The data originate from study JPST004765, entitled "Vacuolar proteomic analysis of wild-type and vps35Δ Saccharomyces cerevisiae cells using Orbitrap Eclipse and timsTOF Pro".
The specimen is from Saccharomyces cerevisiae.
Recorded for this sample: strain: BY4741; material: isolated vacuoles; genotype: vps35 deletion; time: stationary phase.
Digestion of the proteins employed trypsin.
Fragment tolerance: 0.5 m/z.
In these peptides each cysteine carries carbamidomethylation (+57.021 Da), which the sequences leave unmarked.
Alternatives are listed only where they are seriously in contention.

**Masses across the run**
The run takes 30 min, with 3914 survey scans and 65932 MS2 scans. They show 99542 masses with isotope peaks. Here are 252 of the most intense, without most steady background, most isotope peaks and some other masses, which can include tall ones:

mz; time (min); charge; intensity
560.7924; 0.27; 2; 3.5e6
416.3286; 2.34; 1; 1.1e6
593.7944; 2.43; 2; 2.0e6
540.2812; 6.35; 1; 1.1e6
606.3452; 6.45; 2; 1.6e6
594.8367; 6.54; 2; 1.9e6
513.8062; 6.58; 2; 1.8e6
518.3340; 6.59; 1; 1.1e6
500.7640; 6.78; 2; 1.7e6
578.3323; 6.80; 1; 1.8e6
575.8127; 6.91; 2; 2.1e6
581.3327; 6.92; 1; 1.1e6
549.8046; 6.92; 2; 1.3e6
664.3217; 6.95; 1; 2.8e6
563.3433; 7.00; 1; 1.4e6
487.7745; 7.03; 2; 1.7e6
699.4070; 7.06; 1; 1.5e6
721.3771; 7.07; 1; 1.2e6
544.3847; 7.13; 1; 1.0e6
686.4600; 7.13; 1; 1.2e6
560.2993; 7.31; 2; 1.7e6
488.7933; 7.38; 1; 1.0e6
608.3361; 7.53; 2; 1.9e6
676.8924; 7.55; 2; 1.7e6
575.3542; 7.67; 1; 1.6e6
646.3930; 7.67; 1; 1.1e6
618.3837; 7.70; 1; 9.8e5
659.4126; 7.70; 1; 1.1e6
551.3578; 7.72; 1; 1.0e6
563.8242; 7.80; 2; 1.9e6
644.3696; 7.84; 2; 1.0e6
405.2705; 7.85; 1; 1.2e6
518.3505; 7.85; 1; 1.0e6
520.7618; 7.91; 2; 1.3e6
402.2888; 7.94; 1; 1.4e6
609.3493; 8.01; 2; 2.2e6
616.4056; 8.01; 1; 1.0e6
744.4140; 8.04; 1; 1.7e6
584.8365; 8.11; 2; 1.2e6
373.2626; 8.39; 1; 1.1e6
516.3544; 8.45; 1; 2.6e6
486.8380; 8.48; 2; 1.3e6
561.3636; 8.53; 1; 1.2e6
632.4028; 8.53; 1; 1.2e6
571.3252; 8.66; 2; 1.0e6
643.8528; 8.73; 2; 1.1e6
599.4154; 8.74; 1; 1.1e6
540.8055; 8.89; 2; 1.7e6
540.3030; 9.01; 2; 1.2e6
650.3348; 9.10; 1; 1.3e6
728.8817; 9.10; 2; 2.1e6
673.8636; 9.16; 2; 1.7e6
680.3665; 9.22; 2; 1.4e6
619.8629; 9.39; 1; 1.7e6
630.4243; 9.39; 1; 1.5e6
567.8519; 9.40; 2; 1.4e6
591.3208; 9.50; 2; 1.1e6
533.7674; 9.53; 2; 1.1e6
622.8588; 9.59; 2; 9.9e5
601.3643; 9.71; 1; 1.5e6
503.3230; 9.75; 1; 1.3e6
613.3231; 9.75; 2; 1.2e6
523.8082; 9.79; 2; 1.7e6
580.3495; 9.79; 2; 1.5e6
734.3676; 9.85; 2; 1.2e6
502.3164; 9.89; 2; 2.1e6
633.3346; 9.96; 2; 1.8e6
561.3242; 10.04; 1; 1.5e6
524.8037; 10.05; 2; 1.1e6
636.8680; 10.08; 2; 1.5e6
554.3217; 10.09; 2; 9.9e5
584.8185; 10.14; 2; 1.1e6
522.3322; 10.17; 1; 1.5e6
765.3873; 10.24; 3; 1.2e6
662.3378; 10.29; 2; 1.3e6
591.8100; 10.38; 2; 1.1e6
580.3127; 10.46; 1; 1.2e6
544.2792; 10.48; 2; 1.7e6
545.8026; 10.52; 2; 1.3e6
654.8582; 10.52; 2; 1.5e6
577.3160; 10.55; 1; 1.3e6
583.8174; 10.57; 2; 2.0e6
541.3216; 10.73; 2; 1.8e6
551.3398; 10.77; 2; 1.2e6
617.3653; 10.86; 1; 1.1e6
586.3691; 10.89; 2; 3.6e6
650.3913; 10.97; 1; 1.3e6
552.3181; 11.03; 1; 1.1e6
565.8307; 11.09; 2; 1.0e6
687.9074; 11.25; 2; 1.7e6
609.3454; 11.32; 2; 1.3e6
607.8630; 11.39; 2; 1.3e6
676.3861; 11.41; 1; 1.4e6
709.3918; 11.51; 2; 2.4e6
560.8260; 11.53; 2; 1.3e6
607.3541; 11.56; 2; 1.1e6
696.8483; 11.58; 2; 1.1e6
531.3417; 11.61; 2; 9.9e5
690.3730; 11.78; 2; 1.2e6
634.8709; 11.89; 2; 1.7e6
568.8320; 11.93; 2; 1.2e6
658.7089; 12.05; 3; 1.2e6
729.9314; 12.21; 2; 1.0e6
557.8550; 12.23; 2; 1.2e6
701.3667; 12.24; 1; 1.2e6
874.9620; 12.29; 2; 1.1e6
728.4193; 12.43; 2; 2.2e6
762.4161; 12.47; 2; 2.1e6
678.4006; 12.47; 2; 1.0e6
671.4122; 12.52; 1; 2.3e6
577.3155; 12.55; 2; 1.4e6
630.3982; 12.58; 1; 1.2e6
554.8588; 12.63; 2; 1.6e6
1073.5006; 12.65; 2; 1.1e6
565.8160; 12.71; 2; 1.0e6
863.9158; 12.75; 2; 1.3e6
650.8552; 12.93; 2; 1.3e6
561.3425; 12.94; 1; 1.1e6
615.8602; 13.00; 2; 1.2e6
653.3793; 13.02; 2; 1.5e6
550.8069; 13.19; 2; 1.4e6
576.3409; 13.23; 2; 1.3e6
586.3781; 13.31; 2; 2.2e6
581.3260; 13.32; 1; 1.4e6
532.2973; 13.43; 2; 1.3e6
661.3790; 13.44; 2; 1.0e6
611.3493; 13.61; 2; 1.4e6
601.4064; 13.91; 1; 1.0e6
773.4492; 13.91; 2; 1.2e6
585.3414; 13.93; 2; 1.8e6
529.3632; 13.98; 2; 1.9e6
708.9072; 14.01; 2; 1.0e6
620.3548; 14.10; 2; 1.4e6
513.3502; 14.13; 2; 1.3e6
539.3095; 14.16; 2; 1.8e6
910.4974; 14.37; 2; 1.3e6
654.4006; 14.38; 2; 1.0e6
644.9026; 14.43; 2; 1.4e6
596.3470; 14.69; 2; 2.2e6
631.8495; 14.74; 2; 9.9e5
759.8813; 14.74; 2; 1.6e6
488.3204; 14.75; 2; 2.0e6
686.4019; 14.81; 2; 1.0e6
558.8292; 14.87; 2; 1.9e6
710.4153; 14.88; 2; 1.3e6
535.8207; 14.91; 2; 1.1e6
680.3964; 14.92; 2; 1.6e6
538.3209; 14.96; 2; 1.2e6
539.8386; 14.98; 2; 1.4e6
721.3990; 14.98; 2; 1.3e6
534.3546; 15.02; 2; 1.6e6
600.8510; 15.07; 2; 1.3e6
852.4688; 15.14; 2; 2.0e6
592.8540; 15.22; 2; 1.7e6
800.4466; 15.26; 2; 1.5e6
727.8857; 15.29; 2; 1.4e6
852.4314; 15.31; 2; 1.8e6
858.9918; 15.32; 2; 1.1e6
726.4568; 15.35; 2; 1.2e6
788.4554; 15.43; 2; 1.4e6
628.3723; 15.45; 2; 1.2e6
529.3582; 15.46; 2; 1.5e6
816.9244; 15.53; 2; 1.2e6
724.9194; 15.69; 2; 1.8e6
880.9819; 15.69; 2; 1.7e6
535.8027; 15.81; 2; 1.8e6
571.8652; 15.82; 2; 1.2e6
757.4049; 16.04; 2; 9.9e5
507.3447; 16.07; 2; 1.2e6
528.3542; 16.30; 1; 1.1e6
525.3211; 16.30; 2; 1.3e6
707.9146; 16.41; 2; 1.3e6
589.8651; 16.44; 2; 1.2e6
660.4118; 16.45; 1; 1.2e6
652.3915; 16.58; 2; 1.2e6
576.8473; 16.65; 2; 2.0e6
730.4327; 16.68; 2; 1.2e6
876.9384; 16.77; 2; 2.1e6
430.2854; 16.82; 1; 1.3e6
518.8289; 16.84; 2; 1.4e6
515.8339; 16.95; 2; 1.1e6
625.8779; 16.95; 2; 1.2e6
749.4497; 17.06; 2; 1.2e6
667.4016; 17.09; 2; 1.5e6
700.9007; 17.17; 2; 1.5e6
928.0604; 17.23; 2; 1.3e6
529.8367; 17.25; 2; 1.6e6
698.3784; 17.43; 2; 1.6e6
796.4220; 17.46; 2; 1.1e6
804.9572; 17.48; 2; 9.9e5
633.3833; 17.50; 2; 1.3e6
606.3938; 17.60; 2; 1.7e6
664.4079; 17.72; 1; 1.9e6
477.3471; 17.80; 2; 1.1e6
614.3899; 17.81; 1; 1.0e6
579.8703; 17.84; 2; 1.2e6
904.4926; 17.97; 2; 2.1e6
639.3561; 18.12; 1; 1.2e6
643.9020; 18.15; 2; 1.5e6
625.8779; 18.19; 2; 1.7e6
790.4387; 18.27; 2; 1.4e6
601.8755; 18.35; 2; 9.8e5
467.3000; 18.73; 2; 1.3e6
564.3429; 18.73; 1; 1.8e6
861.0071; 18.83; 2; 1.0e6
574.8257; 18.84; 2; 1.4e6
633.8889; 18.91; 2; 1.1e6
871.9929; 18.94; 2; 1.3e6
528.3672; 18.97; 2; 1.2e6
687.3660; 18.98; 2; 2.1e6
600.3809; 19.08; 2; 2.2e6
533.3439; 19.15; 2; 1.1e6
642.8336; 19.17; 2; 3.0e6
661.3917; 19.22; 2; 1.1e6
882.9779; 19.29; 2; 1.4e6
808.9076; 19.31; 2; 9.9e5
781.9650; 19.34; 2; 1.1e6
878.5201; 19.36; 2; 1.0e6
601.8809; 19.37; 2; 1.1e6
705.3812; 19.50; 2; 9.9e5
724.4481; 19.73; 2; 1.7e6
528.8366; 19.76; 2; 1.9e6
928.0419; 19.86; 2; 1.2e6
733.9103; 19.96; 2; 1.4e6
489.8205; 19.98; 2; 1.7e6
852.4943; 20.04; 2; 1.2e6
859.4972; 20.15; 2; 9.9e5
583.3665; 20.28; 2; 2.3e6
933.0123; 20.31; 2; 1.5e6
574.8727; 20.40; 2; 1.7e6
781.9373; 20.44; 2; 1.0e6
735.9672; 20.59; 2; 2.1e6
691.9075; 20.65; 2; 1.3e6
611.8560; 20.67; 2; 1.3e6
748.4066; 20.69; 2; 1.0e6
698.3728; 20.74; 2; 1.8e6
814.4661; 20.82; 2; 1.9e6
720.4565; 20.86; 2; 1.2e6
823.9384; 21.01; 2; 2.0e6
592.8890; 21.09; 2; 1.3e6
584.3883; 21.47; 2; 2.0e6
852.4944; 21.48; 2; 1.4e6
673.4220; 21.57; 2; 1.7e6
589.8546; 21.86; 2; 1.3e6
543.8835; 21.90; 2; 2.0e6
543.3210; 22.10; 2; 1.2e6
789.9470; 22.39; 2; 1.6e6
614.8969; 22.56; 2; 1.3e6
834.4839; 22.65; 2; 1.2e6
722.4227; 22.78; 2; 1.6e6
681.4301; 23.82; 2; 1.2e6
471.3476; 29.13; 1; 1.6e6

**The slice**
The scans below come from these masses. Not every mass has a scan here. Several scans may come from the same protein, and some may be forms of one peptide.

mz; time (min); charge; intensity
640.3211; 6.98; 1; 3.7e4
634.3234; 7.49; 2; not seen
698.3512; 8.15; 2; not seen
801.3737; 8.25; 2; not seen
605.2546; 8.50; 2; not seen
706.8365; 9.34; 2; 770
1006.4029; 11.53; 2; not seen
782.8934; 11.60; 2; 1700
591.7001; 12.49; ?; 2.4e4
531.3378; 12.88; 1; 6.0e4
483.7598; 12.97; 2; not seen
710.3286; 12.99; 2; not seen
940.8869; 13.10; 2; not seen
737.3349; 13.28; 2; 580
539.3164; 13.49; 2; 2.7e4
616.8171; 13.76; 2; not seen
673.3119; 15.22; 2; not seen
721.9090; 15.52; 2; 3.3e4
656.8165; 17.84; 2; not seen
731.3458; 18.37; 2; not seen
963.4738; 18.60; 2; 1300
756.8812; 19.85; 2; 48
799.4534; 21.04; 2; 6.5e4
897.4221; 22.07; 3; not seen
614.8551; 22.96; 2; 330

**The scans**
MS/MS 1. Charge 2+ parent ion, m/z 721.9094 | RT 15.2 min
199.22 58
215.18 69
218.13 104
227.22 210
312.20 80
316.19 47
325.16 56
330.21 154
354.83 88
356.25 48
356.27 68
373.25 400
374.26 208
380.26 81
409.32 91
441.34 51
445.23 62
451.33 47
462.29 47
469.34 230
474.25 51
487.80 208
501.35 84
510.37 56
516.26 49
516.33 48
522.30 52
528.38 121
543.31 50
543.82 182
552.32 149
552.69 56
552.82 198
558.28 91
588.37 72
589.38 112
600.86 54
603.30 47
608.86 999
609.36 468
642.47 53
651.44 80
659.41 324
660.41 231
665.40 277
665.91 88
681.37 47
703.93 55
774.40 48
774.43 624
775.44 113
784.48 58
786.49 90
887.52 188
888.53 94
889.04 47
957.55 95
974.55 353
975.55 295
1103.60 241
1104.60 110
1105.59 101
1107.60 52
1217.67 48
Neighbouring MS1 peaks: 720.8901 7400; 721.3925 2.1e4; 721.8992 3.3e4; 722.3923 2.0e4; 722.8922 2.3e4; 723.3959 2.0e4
Ions assigned: 373.25 y3, 501.35 y4, 588.37 y5, 659.41 y6, 330.21 y6^2+, 774.43 y7, 887.52 y8, 974.55 y9, 487.80 y9^2+, 1103.60 y10, 552.32 y10^2+, 608.86 y11^2+, 665.40 y12^2+, 227.22 b2, 469.34 b4, 784.48 b7, 356.27 y3-NH3, 642.47 y6-NH3, 957.55 y9-NH3, 543.31 y10-H2O^2+, 451.33 b4-H2O, 651.44 b6-H2O, 199.22 a2, 312.20 a3, 441.34 a4, 528.38 a5, 775.44 y7 M+1, 888.53 y8 M+1, 1104.60 y10 M+1
Best hit: LLLESIDASKPEK - high, 99%
Source protein: GPI inositol-deacylase (BST1, P43571)

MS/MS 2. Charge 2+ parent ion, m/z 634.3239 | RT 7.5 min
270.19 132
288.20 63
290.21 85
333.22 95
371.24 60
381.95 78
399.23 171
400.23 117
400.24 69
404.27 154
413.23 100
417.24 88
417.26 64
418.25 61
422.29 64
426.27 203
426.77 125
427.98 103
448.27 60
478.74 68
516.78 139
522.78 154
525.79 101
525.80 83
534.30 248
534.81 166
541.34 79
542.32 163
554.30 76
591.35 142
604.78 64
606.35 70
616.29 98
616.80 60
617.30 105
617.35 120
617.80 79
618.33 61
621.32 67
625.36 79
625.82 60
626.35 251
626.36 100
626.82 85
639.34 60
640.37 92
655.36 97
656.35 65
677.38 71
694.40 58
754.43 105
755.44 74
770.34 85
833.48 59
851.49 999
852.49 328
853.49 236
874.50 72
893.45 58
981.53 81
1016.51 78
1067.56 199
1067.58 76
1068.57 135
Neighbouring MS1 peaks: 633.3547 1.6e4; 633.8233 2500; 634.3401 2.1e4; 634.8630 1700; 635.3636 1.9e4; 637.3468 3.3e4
Ions assigned: 333.22 y3, 404.27 y4, 541.34 y5, 655.36 y6, 754.43 y7, 851.49 y8, 426.27 y8^2+, 1067.56 y10, 534.30 y10^2+, 288.20 b3, 417.24 b4, 833.48 y8-H2O, 270.19 b3-H2O, 399.23 b4-H2O, 625.36 precursor-H2O^2+, 852.49 y8 M+1
Best hit: SLSEPVNHASAR - high, 99%
Source protein: Protein transport protein SEC24 (SEC24, P40482)

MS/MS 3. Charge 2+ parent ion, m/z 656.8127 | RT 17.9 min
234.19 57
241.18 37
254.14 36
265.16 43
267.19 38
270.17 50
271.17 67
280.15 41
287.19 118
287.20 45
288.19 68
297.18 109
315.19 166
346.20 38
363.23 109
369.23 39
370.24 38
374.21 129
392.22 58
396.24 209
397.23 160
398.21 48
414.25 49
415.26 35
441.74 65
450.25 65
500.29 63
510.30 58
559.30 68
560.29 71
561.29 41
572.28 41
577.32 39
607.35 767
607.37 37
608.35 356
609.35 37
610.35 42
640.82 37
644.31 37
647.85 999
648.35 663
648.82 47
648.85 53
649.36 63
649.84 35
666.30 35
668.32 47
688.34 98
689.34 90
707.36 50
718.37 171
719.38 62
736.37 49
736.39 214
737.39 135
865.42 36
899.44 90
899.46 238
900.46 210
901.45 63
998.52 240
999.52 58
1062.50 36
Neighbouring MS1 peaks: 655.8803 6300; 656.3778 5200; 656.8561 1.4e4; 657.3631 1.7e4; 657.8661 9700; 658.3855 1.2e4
Ions assigned: 234.19 y2, 363.23 y3, 510.30 y4, 607.35 y5, 736.39 y6, 899.46 y7, 450.25 y7^2+, 998.52 y8, 315.19 b2, 414.25 b3, 577.32 b4, 346.20 y3-NH3, 718.37 y6-H2O, 297.18 b2-H2O, 396.24 b3-H2O, 559.30 b4-H2O, 560.29 b4-NH3, 688.34 b5-H2O, 1062.50 b8-NH3, 287.19 a2, 647.85 precursor-H2O^2+, 999.52 y8 M+1
Best hit: QWVYEPFESK - high, 99%
Source protein: GPI inositol-deacylase (BST1, P43571)

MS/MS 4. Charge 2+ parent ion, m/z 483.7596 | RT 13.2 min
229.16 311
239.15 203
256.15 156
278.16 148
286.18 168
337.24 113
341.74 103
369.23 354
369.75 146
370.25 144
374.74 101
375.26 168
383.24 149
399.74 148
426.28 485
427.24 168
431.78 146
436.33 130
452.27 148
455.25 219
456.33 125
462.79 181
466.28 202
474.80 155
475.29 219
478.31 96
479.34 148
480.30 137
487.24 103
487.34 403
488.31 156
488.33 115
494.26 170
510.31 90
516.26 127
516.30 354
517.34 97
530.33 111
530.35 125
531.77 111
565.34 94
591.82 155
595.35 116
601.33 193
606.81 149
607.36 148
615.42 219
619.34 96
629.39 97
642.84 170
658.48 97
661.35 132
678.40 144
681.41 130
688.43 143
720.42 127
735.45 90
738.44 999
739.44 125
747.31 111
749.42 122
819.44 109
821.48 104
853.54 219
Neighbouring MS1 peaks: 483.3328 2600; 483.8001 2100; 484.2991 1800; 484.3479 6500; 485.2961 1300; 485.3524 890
Ions assigned: none made
Best hit: unknown

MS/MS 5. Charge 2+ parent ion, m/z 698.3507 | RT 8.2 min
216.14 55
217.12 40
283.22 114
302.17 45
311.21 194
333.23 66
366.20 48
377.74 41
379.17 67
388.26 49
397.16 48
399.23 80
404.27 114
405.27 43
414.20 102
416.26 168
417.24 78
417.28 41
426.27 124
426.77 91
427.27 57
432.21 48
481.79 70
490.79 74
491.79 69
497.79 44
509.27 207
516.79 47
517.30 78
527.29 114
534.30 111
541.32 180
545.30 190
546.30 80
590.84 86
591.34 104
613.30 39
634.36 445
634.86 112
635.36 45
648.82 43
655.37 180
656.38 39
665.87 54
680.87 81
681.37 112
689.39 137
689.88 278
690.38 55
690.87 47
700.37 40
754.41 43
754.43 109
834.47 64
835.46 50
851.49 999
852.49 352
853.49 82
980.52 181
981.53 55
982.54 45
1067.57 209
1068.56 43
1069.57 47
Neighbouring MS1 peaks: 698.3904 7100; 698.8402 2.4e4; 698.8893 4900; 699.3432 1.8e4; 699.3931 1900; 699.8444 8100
Against scan 2, the neutral mass is about 128.05 Da heavier. Shared peaks include that scan's y4, y5, y6, y7, y8, y8^2+, y10 and y10^2+. Moved by the same mass: that scan's b3 to 416.26 (b5 here), b4 to 545.30 (b6 here).
Ions assigned: 333.23 y3, 404.27 y4, 541.32 y5, 655.37 y6, 754.43 y7, 377.74 y7^2+, 851.49 y8, 426.27 y8^2+, 980.52 y9, 490.79 y9^2+, 1067.57 y10, 534.30 y10^2+, 590.84 y11^2+, 634.36 y12^2+, 216.14 b3, 416.26 b5, 545.30 b6, 834.47 y8-NH3, 311.21 b4-H2O, 527.29 b6-H2O, 388.26 a5, 517.30 a6, 689.39 precursor-H2O^2+, 405.27 y4 M+1, 546.30 b6 M+1, 656.38 y6 M+1, 852.49 y8 M+1, 981.53 y9 M+1, 1068.56 y10 M+1
Best hit: GASLSEPVNHASAR - high, 99%
Source protein: Protein transport protein SEC24 (SEC24, P40482)

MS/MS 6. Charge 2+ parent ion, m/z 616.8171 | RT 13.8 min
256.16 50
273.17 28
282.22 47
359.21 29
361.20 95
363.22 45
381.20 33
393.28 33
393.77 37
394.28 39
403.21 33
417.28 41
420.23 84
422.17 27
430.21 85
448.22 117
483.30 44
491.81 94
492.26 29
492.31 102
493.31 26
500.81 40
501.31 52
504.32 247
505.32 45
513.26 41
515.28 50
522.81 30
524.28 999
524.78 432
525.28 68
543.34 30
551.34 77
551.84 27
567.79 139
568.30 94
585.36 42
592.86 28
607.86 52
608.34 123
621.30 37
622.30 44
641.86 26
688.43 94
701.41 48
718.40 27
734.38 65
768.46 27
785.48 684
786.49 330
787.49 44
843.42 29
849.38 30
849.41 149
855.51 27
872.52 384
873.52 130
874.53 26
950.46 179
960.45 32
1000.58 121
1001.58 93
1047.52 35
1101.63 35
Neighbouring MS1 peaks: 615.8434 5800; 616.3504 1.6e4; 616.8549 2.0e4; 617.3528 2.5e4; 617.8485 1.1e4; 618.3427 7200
Ions assigned: 417.28 y3, 504.32 y4, 688.43 y6, 785.48 y7, 393.28 y7^2+, 872.52 y8, 1000.58 y9, 500.81 y9^2+, 1101.63 y10, 551.34 y10^2+, 361.20 b3, 448.22 b4, 768.46 y7-NH3, 855.51 y8-NH3, 491.81 y9-H2O^2+, 430.21 b4-H2O, 420.23 a4, 701.41 a7, 607.86 precursor-H2O^2+, 505.32 y4 M+1, 786.49 y7 M+1, 873.52 y8 M+1, 1001.58 y9 M+1
Best hit: MTQSPALSLER - high, 99%
Source protein: SAGA complex subunit SPT8 (SPT8, P38915)

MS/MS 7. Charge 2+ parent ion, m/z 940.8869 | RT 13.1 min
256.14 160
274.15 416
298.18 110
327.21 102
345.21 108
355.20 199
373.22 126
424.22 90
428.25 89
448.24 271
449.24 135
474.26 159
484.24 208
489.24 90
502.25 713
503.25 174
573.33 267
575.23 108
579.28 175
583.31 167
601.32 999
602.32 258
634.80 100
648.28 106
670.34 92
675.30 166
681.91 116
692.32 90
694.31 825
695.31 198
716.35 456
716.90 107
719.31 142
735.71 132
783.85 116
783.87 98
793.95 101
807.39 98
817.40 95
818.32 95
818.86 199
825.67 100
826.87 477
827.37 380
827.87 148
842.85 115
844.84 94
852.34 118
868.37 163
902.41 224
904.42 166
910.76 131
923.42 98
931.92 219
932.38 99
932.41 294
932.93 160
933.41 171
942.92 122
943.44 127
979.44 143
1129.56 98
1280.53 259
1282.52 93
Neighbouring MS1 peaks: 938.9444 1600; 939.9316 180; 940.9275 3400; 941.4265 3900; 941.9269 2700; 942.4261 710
Ions assigned: 448.24 y4, 579.28 y5, 694.31 y6, 807.39 y7, 979.44 y9, 1280.53 y12, 826.87 y16^2+, 373.22 b4, 502.25 b5, 601.32 b6, 716.35 b7, 902.41 b9, 904.42 y8-H2O, 298.18 b3-H2O, 355.20 b4-H2O, 484.24 b5-H2O, 583.31 b6-H2O, 345.21 a4, 474.26 a5, 573.33 a6, 931.92 precursor-H2O^2+, 503.25 b5 M+1, 602.32 b6 M+1, 695.31 y6 M+1
Best hit: LDSGEVDADGDIDMGEDK - high, 99%
Source protein: DNA polymerase epsilon subunit D (DPB4, Q04603)

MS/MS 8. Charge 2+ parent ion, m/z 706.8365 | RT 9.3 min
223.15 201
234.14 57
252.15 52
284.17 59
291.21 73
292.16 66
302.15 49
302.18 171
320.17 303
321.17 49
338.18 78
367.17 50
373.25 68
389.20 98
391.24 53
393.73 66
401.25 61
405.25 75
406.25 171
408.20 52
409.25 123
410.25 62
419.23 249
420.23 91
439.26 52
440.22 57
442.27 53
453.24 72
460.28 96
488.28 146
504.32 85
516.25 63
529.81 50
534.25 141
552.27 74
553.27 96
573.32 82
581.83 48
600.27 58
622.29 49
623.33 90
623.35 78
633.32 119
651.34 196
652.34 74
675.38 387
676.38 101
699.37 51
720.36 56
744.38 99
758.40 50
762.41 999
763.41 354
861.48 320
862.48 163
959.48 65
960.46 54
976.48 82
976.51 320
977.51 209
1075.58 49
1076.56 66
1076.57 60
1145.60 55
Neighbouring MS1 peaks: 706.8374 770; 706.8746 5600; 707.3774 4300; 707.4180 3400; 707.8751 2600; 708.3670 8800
Ions assigned: 291.21 y3, 405.25 y4, 504.32 y5, 675.38 y7, 762.41 y8, 861.48 y9, 976.51 y10, 1075.58 y11, 581.83 y12^2+, 338.18 b3, 552.27 b5, 651.34 b6, 600.27 y6-H2O, 744.38 y8-H2O, 959.48 y10-NH3, 1145.60 y12-NH3, 234.14 b2-NH3, 320.17 b3-H2O, 419.23 b4-H2O, 534.25 b5-H2O, 633.32 b6-H2O, 720.36 b7-H2O, 223.15 a2, 409.25 a4, 623.33 a6, 420.23 b4-H2O M+1, 652.34 b6 M+1, 676.38 y7 M+1, 763.41 y8 M+1, 862.48 y9 M+1, 977.51 y10 M+1
Best hit: YSSVDVSGNVNSGK - high, 99%
Source protein: SAGA complex subunit SPT8 (SPT8, P38915)

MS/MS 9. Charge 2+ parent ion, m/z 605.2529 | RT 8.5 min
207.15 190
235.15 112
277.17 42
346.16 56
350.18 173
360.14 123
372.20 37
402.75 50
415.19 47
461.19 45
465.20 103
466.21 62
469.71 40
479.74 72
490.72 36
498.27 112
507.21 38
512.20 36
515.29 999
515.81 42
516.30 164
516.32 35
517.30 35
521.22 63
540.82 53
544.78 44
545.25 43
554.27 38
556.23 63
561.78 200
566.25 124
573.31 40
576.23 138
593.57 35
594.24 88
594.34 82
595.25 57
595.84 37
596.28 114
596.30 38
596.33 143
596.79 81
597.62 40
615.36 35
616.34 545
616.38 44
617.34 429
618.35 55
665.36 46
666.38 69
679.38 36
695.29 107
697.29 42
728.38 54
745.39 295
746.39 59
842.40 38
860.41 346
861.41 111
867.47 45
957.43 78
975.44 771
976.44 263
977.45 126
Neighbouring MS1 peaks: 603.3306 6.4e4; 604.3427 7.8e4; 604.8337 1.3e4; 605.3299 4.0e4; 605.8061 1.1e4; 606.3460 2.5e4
Ions assigned: 515.29 y4, 860.41 y7, 975.44 y8, 235.15 b2, 350.18 b3, 566.25 b5, 695.29 b6, 498.27 y4-NH3, 842.40 y7-H2O, 957.43 y8-H2O, 207.15 a2, 596.33 precursor-H2O^2+, 861.41 y7 M+1, 976.44 y8 M+1
Best hit: FSDSEENEPR - fairly high, 90%
Source protein: Bud site selection protein 22 (BUD22, Q04347)

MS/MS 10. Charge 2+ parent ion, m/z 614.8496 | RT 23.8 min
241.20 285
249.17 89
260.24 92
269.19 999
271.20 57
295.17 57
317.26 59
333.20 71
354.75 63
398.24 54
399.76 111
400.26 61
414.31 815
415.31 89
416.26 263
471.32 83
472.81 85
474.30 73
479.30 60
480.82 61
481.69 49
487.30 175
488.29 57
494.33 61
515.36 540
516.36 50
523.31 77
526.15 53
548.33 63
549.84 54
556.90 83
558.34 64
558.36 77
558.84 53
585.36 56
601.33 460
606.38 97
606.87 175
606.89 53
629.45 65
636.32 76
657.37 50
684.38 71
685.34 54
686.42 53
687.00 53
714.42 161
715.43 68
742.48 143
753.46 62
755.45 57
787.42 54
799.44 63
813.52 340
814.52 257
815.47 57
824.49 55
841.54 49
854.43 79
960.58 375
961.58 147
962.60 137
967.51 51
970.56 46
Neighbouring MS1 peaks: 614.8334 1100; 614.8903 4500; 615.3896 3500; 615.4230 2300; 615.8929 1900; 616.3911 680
Ions assigned: 260.24 y2, 487.30 y4, 558.36 y5, 414.31 b3, 742.48 b6, 241.20 b2-NH3, 526.15 b4-NH3, 515.36 a4, 714.42 a6, 415.31 b3 M+1, 488.29 y4 M+1
Best hit: QEREKALNLK - low, 40%
Source protein: GPN-loop GTPase 1 (NPA3, P47122), if the peptide is right

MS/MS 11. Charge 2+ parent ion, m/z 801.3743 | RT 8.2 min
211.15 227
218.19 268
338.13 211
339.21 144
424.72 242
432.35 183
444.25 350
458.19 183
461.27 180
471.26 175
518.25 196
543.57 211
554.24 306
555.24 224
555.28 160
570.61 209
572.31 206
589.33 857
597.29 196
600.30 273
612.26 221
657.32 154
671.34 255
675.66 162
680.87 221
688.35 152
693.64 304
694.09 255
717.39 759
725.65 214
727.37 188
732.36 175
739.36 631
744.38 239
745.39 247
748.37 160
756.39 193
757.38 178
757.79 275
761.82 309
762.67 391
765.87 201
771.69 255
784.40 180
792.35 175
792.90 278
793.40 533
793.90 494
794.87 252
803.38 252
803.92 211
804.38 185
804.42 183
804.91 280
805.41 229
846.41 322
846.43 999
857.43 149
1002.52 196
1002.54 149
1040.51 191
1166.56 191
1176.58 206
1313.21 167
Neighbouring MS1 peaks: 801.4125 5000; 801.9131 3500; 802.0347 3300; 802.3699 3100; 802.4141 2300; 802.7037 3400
Ions assigned: 218.19 y2, 461.27 y4, 589.33 y5, 717.39 y6, 846.43 y7, 1002.52 y9, 744.38 y13^2+, 471.26 b4, 600.30 b5, 657.32 b6, 756.39 b7, 444.25 y4-NH3, 211.15 b2-NH3, 739.36 b7-NH3, 857.43 a8, 572.31 a5 or y5-NH3, 792.35 precursor-H2O^2+
Best hit: NLENEGVEQQDQAK - high, 99%
Source protein: Methionine aminopeptidase 2 (MAP2, P38174)

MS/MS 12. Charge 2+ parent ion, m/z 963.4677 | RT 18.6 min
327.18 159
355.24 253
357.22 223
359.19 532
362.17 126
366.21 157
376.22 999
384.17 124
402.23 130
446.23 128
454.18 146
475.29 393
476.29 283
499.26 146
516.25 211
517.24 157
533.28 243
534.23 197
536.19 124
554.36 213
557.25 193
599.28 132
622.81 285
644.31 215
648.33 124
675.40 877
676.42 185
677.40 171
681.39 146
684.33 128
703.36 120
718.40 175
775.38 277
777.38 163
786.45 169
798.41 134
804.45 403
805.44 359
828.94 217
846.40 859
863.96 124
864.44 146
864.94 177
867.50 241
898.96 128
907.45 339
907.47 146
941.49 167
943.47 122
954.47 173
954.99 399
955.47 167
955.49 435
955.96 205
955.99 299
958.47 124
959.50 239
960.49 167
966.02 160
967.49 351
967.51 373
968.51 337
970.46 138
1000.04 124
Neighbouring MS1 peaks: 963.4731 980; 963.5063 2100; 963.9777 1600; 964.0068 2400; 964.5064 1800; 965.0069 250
Ions assigned: 376.22 y3, 475.29 y4, 675.40 y6, 804.45 y7, 967.51 y8, 402.23 b5, 533.28 b6, 775.38 b8, 846.40 b9, 959.50 b10, 359.19 y3-NH3, 786.45 y7-H2O, 384.17 b5-H2O, 941.49 b10-H2O, 954.47 precursor-H2O^2+, 676.42 y6 M+1, 960.49 b10 M+1
Best hit: ISGGSMNQALYESLVNDK - high, 99%
Source protein: 6-phosphogluconolactonase 4 (SOL4, P53315)

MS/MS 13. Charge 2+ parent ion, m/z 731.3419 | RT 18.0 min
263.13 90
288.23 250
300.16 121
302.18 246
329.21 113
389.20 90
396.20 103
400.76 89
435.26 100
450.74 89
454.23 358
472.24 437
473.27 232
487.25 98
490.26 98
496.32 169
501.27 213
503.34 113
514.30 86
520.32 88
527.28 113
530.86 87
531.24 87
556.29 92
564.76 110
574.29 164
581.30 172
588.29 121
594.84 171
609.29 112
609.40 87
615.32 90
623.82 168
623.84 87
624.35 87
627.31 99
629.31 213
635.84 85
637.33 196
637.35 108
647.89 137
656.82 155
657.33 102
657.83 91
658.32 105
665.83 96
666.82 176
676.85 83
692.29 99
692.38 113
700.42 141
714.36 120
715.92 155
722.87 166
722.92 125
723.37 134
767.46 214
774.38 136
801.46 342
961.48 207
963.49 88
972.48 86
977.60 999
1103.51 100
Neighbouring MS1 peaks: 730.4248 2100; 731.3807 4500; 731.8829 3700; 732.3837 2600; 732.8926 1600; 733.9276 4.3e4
Ions assigned: 288.23 y3, 435.26 y4, 700.42 y7, 801.46 y8, 961.48 y9, 594.84 y11^2+, 501.27 b5, 472.24 y9-H2O^2+
Best hit: GSENLCTHAGFVGL - high, 99%
Source protein: (R,R)-butanediol dehydrogenase (BDH1, P39714)

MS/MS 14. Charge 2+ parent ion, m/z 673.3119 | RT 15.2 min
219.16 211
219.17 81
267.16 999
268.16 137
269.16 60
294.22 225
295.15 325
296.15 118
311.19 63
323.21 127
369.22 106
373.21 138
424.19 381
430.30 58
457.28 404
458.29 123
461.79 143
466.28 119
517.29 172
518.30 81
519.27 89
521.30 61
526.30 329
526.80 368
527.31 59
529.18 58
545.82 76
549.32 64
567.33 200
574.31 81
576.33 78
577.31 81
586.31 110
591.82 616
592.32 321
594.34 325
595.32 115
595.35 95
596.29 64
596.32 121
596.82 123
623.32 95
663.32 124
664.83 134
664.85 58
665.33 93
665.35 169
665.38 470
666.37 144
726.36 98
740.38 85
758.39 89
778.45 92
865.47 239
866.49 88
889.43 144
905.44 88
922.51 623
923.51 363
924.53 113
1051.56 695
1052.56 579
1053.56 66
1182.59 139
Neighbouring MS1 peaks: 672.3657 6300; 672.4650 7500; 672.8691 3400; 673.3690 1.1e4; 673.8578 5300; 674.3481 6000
Ions assigned: 294.22 y2, 457.28 y3, 594.34 y4, 665.38 y5, 778.45 y6, 865.47 y7, 922.51 y8, 461.79 y8^2+, 1051.56 y9, 526.30 y9^2+, 1182.59 y10, 591.82 y10^2+, 295.15 b2, 424.19 b3, 889.43 b8, 576.33 y4-H2O, 577.31 y4-NH3, 905.44 y8-NH3, 663.32 b6-H2O, 267.16 a2, 458.29 y3 M+1, 595.32 y4 M+1, 666.37 y5 M+1, 866.49 y7 M+1, 923.51 y8 M+1
Best hit: YMEGSIAHYFK - high, 99%
Source protein: SAGA complex subunit SPT8 (SPT8, P38915)

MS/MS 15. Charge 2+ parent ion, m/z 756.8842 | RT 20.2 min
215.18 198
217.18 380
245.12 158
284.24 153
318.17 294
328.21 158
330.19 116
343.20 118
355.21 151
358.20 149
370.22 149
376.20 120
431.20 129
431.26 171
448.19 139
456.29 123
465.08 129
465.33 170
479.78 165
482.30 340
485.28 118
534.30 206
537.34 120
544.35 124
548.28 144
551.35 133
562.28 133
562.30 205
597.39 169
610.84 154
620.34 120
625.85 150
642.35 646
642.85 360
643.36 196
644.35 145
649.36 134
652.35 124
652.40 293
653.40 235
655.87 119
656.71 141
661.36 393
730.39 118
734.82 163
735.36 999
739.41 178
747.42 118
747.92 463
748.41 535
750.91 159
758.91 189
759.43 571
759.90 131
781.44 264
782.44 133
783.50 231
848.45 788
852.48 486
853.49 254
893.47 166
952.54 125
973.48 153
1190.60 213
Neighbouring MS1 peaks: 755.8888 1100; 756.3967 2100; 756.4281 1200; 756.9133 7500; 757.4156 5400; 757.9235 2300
Ions assigned: 482.30 y4, 652.40 y6, 781.44 y7, 852.48 y8, 245.12 b2, 562.30 b5, 661.36 b6, 328.21 b3-H2O, 544.35 b5-H2O, 217.18 a2, 534.30 a5, 318.17 a3 or y3-NH3, 747.92 precursor-H2O^2+, 782.44 y7 M+1, 853.49 y8 M+1
Best hit: LMTDTVAEGLFSTK - fairly high, 90%
Source protein: Protein BNI1 (BNI1, P41832)

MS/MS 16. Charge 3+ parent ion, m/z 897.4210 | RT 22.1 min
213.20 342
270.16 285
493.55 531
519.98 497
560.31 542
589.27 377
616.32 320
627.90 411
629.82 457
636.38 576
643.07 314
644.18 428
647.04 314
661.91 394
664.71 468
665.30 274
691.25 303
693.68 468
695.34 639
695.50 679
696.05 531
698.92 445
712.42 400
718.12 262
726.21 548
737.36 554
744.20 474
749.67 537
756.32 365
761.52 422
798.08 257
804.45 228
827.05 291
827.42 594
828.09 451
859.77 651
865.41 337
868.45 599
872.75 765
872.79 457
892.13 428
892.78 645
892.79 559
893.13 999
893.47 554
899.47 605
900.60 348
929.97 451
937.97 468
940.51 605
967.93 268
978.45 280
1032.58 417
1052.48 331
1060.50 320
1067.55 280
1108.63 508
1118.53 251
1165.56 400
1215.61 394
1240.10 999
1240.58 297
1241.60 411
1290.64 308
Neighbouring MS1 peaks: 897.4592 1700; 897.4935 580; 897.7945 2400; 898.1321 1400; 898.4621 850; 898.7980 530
Ions assigned: none made
Best hit: no confident match

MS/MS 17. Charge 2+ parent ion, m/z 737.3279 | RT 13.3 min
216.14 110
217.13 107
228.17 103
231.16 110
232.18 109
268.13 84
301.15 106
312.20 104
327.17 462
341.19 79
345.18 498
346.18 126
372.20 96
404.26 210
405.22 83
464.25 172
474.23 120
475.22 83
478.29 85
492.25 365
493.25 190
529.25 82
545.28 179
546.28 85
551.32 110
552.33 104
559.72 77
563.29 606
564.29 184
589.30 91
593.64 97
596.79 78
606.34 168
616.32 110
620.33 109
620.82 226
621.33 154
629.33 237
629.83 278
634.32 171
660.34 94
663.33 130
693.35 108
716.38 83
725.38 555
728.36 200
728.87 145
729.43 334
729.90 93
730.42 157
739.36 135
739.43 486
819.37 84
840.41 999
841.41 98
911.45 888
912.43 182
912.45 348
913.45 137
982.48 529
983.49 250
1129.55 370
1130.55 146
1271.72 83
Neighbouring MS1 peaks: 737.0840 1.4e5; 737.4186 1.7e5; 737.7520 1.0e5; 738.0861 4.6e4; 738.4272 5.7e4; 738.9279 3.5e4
Ions assigned: 404.26 y4, 551.32 y5, 725.38 y7, 840.41 y8, 911.45 y9, 982.48 y10, 1129.55 y11, 629.33 y12^2+, 217.13 b2, 345.18 b3, 492.25 b4, 563.29 b5, 634.32 b6, 621.33 y6-NH3, 327.17 b3-H2O, 474.23 b4-H2O, 545.28 b5-H2O, 616.32 b6-H2O, 819.37 b8-NH3, 464.25 a4, 606.34 a6, 620.33 y6-H2O or y12-H2O^2+, 728.36 precursor-H2O^2+, 564.29 b5 M+1, 841.41 y8 M+1, 912.43 y9 M+1, 983.49 y10 M+1, 1130.55 y11 M+1
Best hit: DTQFAADSSFGEAK - high, 99%
Source protein: GPI inositol-deacylase (BST1, P43571)

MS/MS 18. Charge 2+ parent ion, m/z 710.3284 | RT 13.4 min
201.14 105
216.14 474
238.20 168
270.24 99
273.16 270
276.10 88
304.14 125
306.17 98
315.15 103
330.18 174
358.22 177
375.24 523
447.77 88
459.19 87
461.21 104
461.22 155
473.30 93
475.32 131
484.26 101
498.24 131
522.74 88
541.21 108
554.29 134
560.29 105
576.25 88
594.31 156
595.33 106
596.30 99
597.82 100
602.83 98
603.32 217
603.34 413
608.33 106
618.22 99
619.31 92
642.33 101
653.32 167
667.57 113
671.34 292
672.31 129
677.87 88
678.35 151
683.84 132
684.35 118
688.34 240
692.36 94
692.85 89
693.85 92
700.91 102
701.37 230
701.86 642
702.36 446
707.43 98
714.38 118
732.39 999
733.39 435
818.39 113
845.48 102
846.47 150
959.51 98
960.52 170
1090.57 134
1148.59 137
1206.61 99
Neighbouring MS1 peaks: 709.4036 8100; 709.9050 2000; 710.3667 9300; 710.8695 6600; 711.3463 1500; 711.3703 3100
Ions assigned: 304.14 y2, 375.24 y3, 603.34 y5, 732.39 y6, 845.48 y7, 959.51 y8, 1090.57 y9, 602.83 y11^2+, 216.14 b2, 273.16 b3, 330.18 b4, 461.22 b5, 688.34 b7, 358.22 y3-NH3, 714.38 y6-H2O, 671.34 b7-NH3, 701.37 precursor-H2O^2+, 672.31 b7-NH3 M+1, 733.39 y6 M+1
Best hit: SQGGMNIEEVAER - high, 99%
Source protein: Succinate--CoA ligase [ADP-forming] subunit beta, mitochondrial (LSC2, P53312)

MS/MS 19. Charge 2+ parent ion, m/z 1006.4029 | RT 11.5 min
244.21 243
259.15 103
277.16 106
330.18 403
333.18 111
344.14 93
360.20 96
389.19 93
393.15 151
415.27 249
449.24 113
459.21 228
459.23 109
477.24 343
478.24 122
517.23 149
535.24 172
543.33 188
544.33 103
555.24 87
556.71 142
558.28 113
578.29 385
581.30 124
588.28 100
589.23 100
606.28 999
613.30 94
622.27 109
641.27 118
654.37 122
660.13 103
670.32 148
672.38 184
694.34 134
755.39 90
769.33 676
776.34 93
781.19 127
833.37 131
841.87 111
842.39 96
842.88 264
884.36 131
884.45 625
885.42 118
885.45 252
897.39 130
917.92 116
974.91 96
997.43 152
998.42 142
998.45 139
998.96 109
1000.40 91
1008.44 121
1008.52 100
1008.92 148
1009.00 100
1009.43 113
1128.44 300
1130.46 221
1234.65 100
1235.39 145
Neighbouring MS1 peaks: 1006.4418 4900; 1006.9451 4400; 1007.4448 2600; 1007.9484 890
Ions assigned: 244.21 y2, 415.27 y4, 543.33 y5, 672.38 y6, 884.45 y8, 622.27 y11^2+, 841.87 y14^2+, 330.18 b3, 477.24 b4, 606.28 b5, 769.33 b6, 654.37 y6-H2O, 459.21 b4-H2O, 588.28 b5-H2O, 449.24 a4, 578.29 a5, 1128.44 y10 or b9, 997.43 precursor-H2O^2+, 478.24 b4 M+1, 885.42 y8 M+1
Best hit: AEEFEYDDEPDEQGNPK - high, 99%
Source protein: Cytochrome c1, heme protein, mitochondrial (CYT1, P07143)

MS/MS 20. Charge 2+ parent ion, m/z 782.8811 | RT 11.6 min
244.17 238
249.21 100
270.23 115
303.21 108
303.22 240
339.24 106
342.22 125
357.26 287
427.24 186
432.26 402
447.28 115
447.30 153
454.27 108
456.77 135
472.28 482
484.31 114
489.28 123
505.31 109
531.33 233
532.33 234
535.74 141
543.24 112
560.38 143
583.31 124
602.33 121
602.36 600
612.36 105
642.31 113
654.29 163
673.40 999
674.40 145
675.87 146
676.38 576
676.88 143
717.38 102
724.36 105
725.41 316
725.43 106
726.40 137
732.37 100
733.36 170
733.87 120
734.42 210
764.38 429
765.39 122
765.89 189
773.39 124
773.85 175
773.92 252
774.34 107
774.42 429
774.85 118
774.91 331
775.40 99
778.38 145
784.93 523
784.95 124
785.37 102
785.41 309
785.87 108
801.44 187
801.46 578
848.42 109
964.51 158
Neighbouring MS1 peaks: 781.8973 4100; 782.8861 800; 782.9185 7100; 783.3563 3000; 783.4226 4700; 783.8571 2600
Ions assigned: 303.22 y2, 432.26 y3, 531.33 y4, 602.36 y5, 673.40 y6, 801.46 y7, 964.51 y8, 725.41 y12^2+, 244.17 b2, 357.26 b3, 472.28 b4, 764.38 b6, 339.24 b3-H2O, 454.27 b4-H2O, 583.31 b5-H2O, 773.92 precursor-H2O^2+, 674.40 y6 M+1, 765.39 b6 M+1
Best hit: DKLDEYQAAVEQR - high, 99%
Source protein: DNA polymerase epsilon subunit D (DPB4, Q04603)

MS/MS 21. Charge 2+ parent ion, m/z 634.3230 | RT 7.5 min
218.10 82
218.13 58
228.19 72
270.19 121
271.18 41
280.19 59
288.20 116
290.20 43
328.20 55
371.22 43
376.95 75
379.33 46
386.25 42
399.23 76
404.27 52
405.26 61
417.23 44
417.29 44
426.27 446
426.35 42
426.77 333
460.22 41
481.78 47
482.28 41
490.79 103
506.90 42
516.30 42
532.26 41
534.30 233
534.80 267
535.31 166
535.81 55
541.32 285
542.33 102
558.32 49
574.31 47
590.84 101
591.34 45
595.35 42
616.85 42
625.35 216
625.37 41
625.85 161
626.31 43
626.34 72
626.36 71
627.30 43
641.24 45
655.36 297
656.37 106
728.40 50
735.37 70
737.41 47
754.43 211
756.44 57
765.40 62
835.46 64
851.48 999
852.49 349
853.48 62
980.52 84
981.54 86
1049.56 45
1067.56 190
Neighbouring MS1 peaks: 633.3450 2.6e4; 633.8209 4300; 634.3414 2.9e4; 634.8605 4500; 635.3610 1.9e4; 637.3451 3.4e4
Same precursor as scan 2 and at about the same time. The peaks in common include scan 2's y4, y5, y6, y7, y8, y8^2+, y10 and y10^2+.
Ions assigned: 404.27 y4, 541.32 y5, 655.36 y6, 328.20 y6^2+, 754.43 y7, 851.48 y8, 426.27 y8^2+, 980.52 y9, 490.79 y9^2+, 1067.56 y10, 534.30 y10^2+, 590.84 y11^2+, 288.20 b3, 417.23 b4, 228.19 y2-H2O, 386.25 y4-H2O, 737.41 y7-NH3, 1049.56 y10-H2O, 270.19 b3-H2O, 399.23 b4-H2O, 595.35 b6-H2O, 625.35 precursor-H2O^2+, 542.33 y5 M+1, 656.37 y6 M+1, 852.49 y8 M+1
Best hit: SLSEPVNHASAR - high, 99%
Source protein: Protein transport protein SEC24 (SEC24, P40482)

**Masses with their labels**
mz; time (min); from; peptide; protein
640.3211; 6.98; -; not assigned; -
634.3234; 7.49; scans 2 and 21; SLSEPVNHASAR; SEC24
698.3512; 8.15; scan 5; GASLSEPVNHASAR; SEC24
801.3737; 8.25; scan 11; NLENEGVEQQDQAK; MAP2
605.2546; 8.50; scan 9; FSDSEENEPR; BUD22
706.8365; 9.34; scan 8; YSSVDVSGNVNSGK; SPT8
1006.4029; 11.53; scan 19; AEEFEYDDEPDEQGNPK; CYT1
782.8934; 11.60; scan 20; DKLDEYQAAVEQR; DPB4
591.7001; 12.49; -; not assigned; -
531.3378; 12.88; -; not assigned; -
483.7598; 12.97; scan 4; not assigned; -
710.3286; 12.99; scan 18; SQGGMNIEEVAER; LSC2
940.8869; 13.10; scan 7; LDSGEVDADGDIDMGEDK; DPB4
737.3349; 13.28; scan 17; DTQFAADSSFGEAK; BST1
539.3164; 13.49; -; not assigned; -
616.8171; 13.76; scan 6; MTQSPALSLER; SPT8
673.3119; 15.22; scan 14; YMEGSIAHYFK; SPT8
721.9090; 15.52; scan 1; LLLESIDASKPEK; BST1
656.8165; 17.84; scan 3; QWVYEPFESK; BST1
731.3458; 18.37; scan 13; GSENLCTHAGFVGL; BDH1
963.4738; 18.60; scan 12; ISGGSMNQALYESLVNDK; SOL4
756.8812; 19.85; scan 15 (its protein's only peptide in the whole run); LMTDTVAEGLFSTK; BNI1 (rests on one peptide)
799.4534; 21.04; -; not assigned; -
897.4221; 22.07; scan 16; not assigned; -
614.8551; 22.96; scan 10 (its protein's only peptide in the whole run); QEREKALNLK (only a guess); NPA3, if the peptide is right (rests on one peptide)

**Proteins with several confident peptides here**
- Scans 1, 3 and 17: 3 peptides of GPI inositol-deacylase (BST1, P43571). These scans cover residues 366-378, 504-517 and 635-644 of its 1029 residues.
- Scans 2, 5 and 21: 2 peptides of Protein transport protein SEC24 (SEC24, P40482). These scans cover residues 876-889 of its 926 residues.
- Scans 6, 8 and 14: 3 peptides of SAGA complex subunit SPT8 (SPT8, P38915). These scans cover residues 291-301, 361-374 and 448-458 of its 602 residues.
- Scans 7 and 20: 2 peptides of DNA polymerase epsilon subunit D (DPB4, Q04603). These scans cover residues 113-125 and 130-147 of its 196 residues.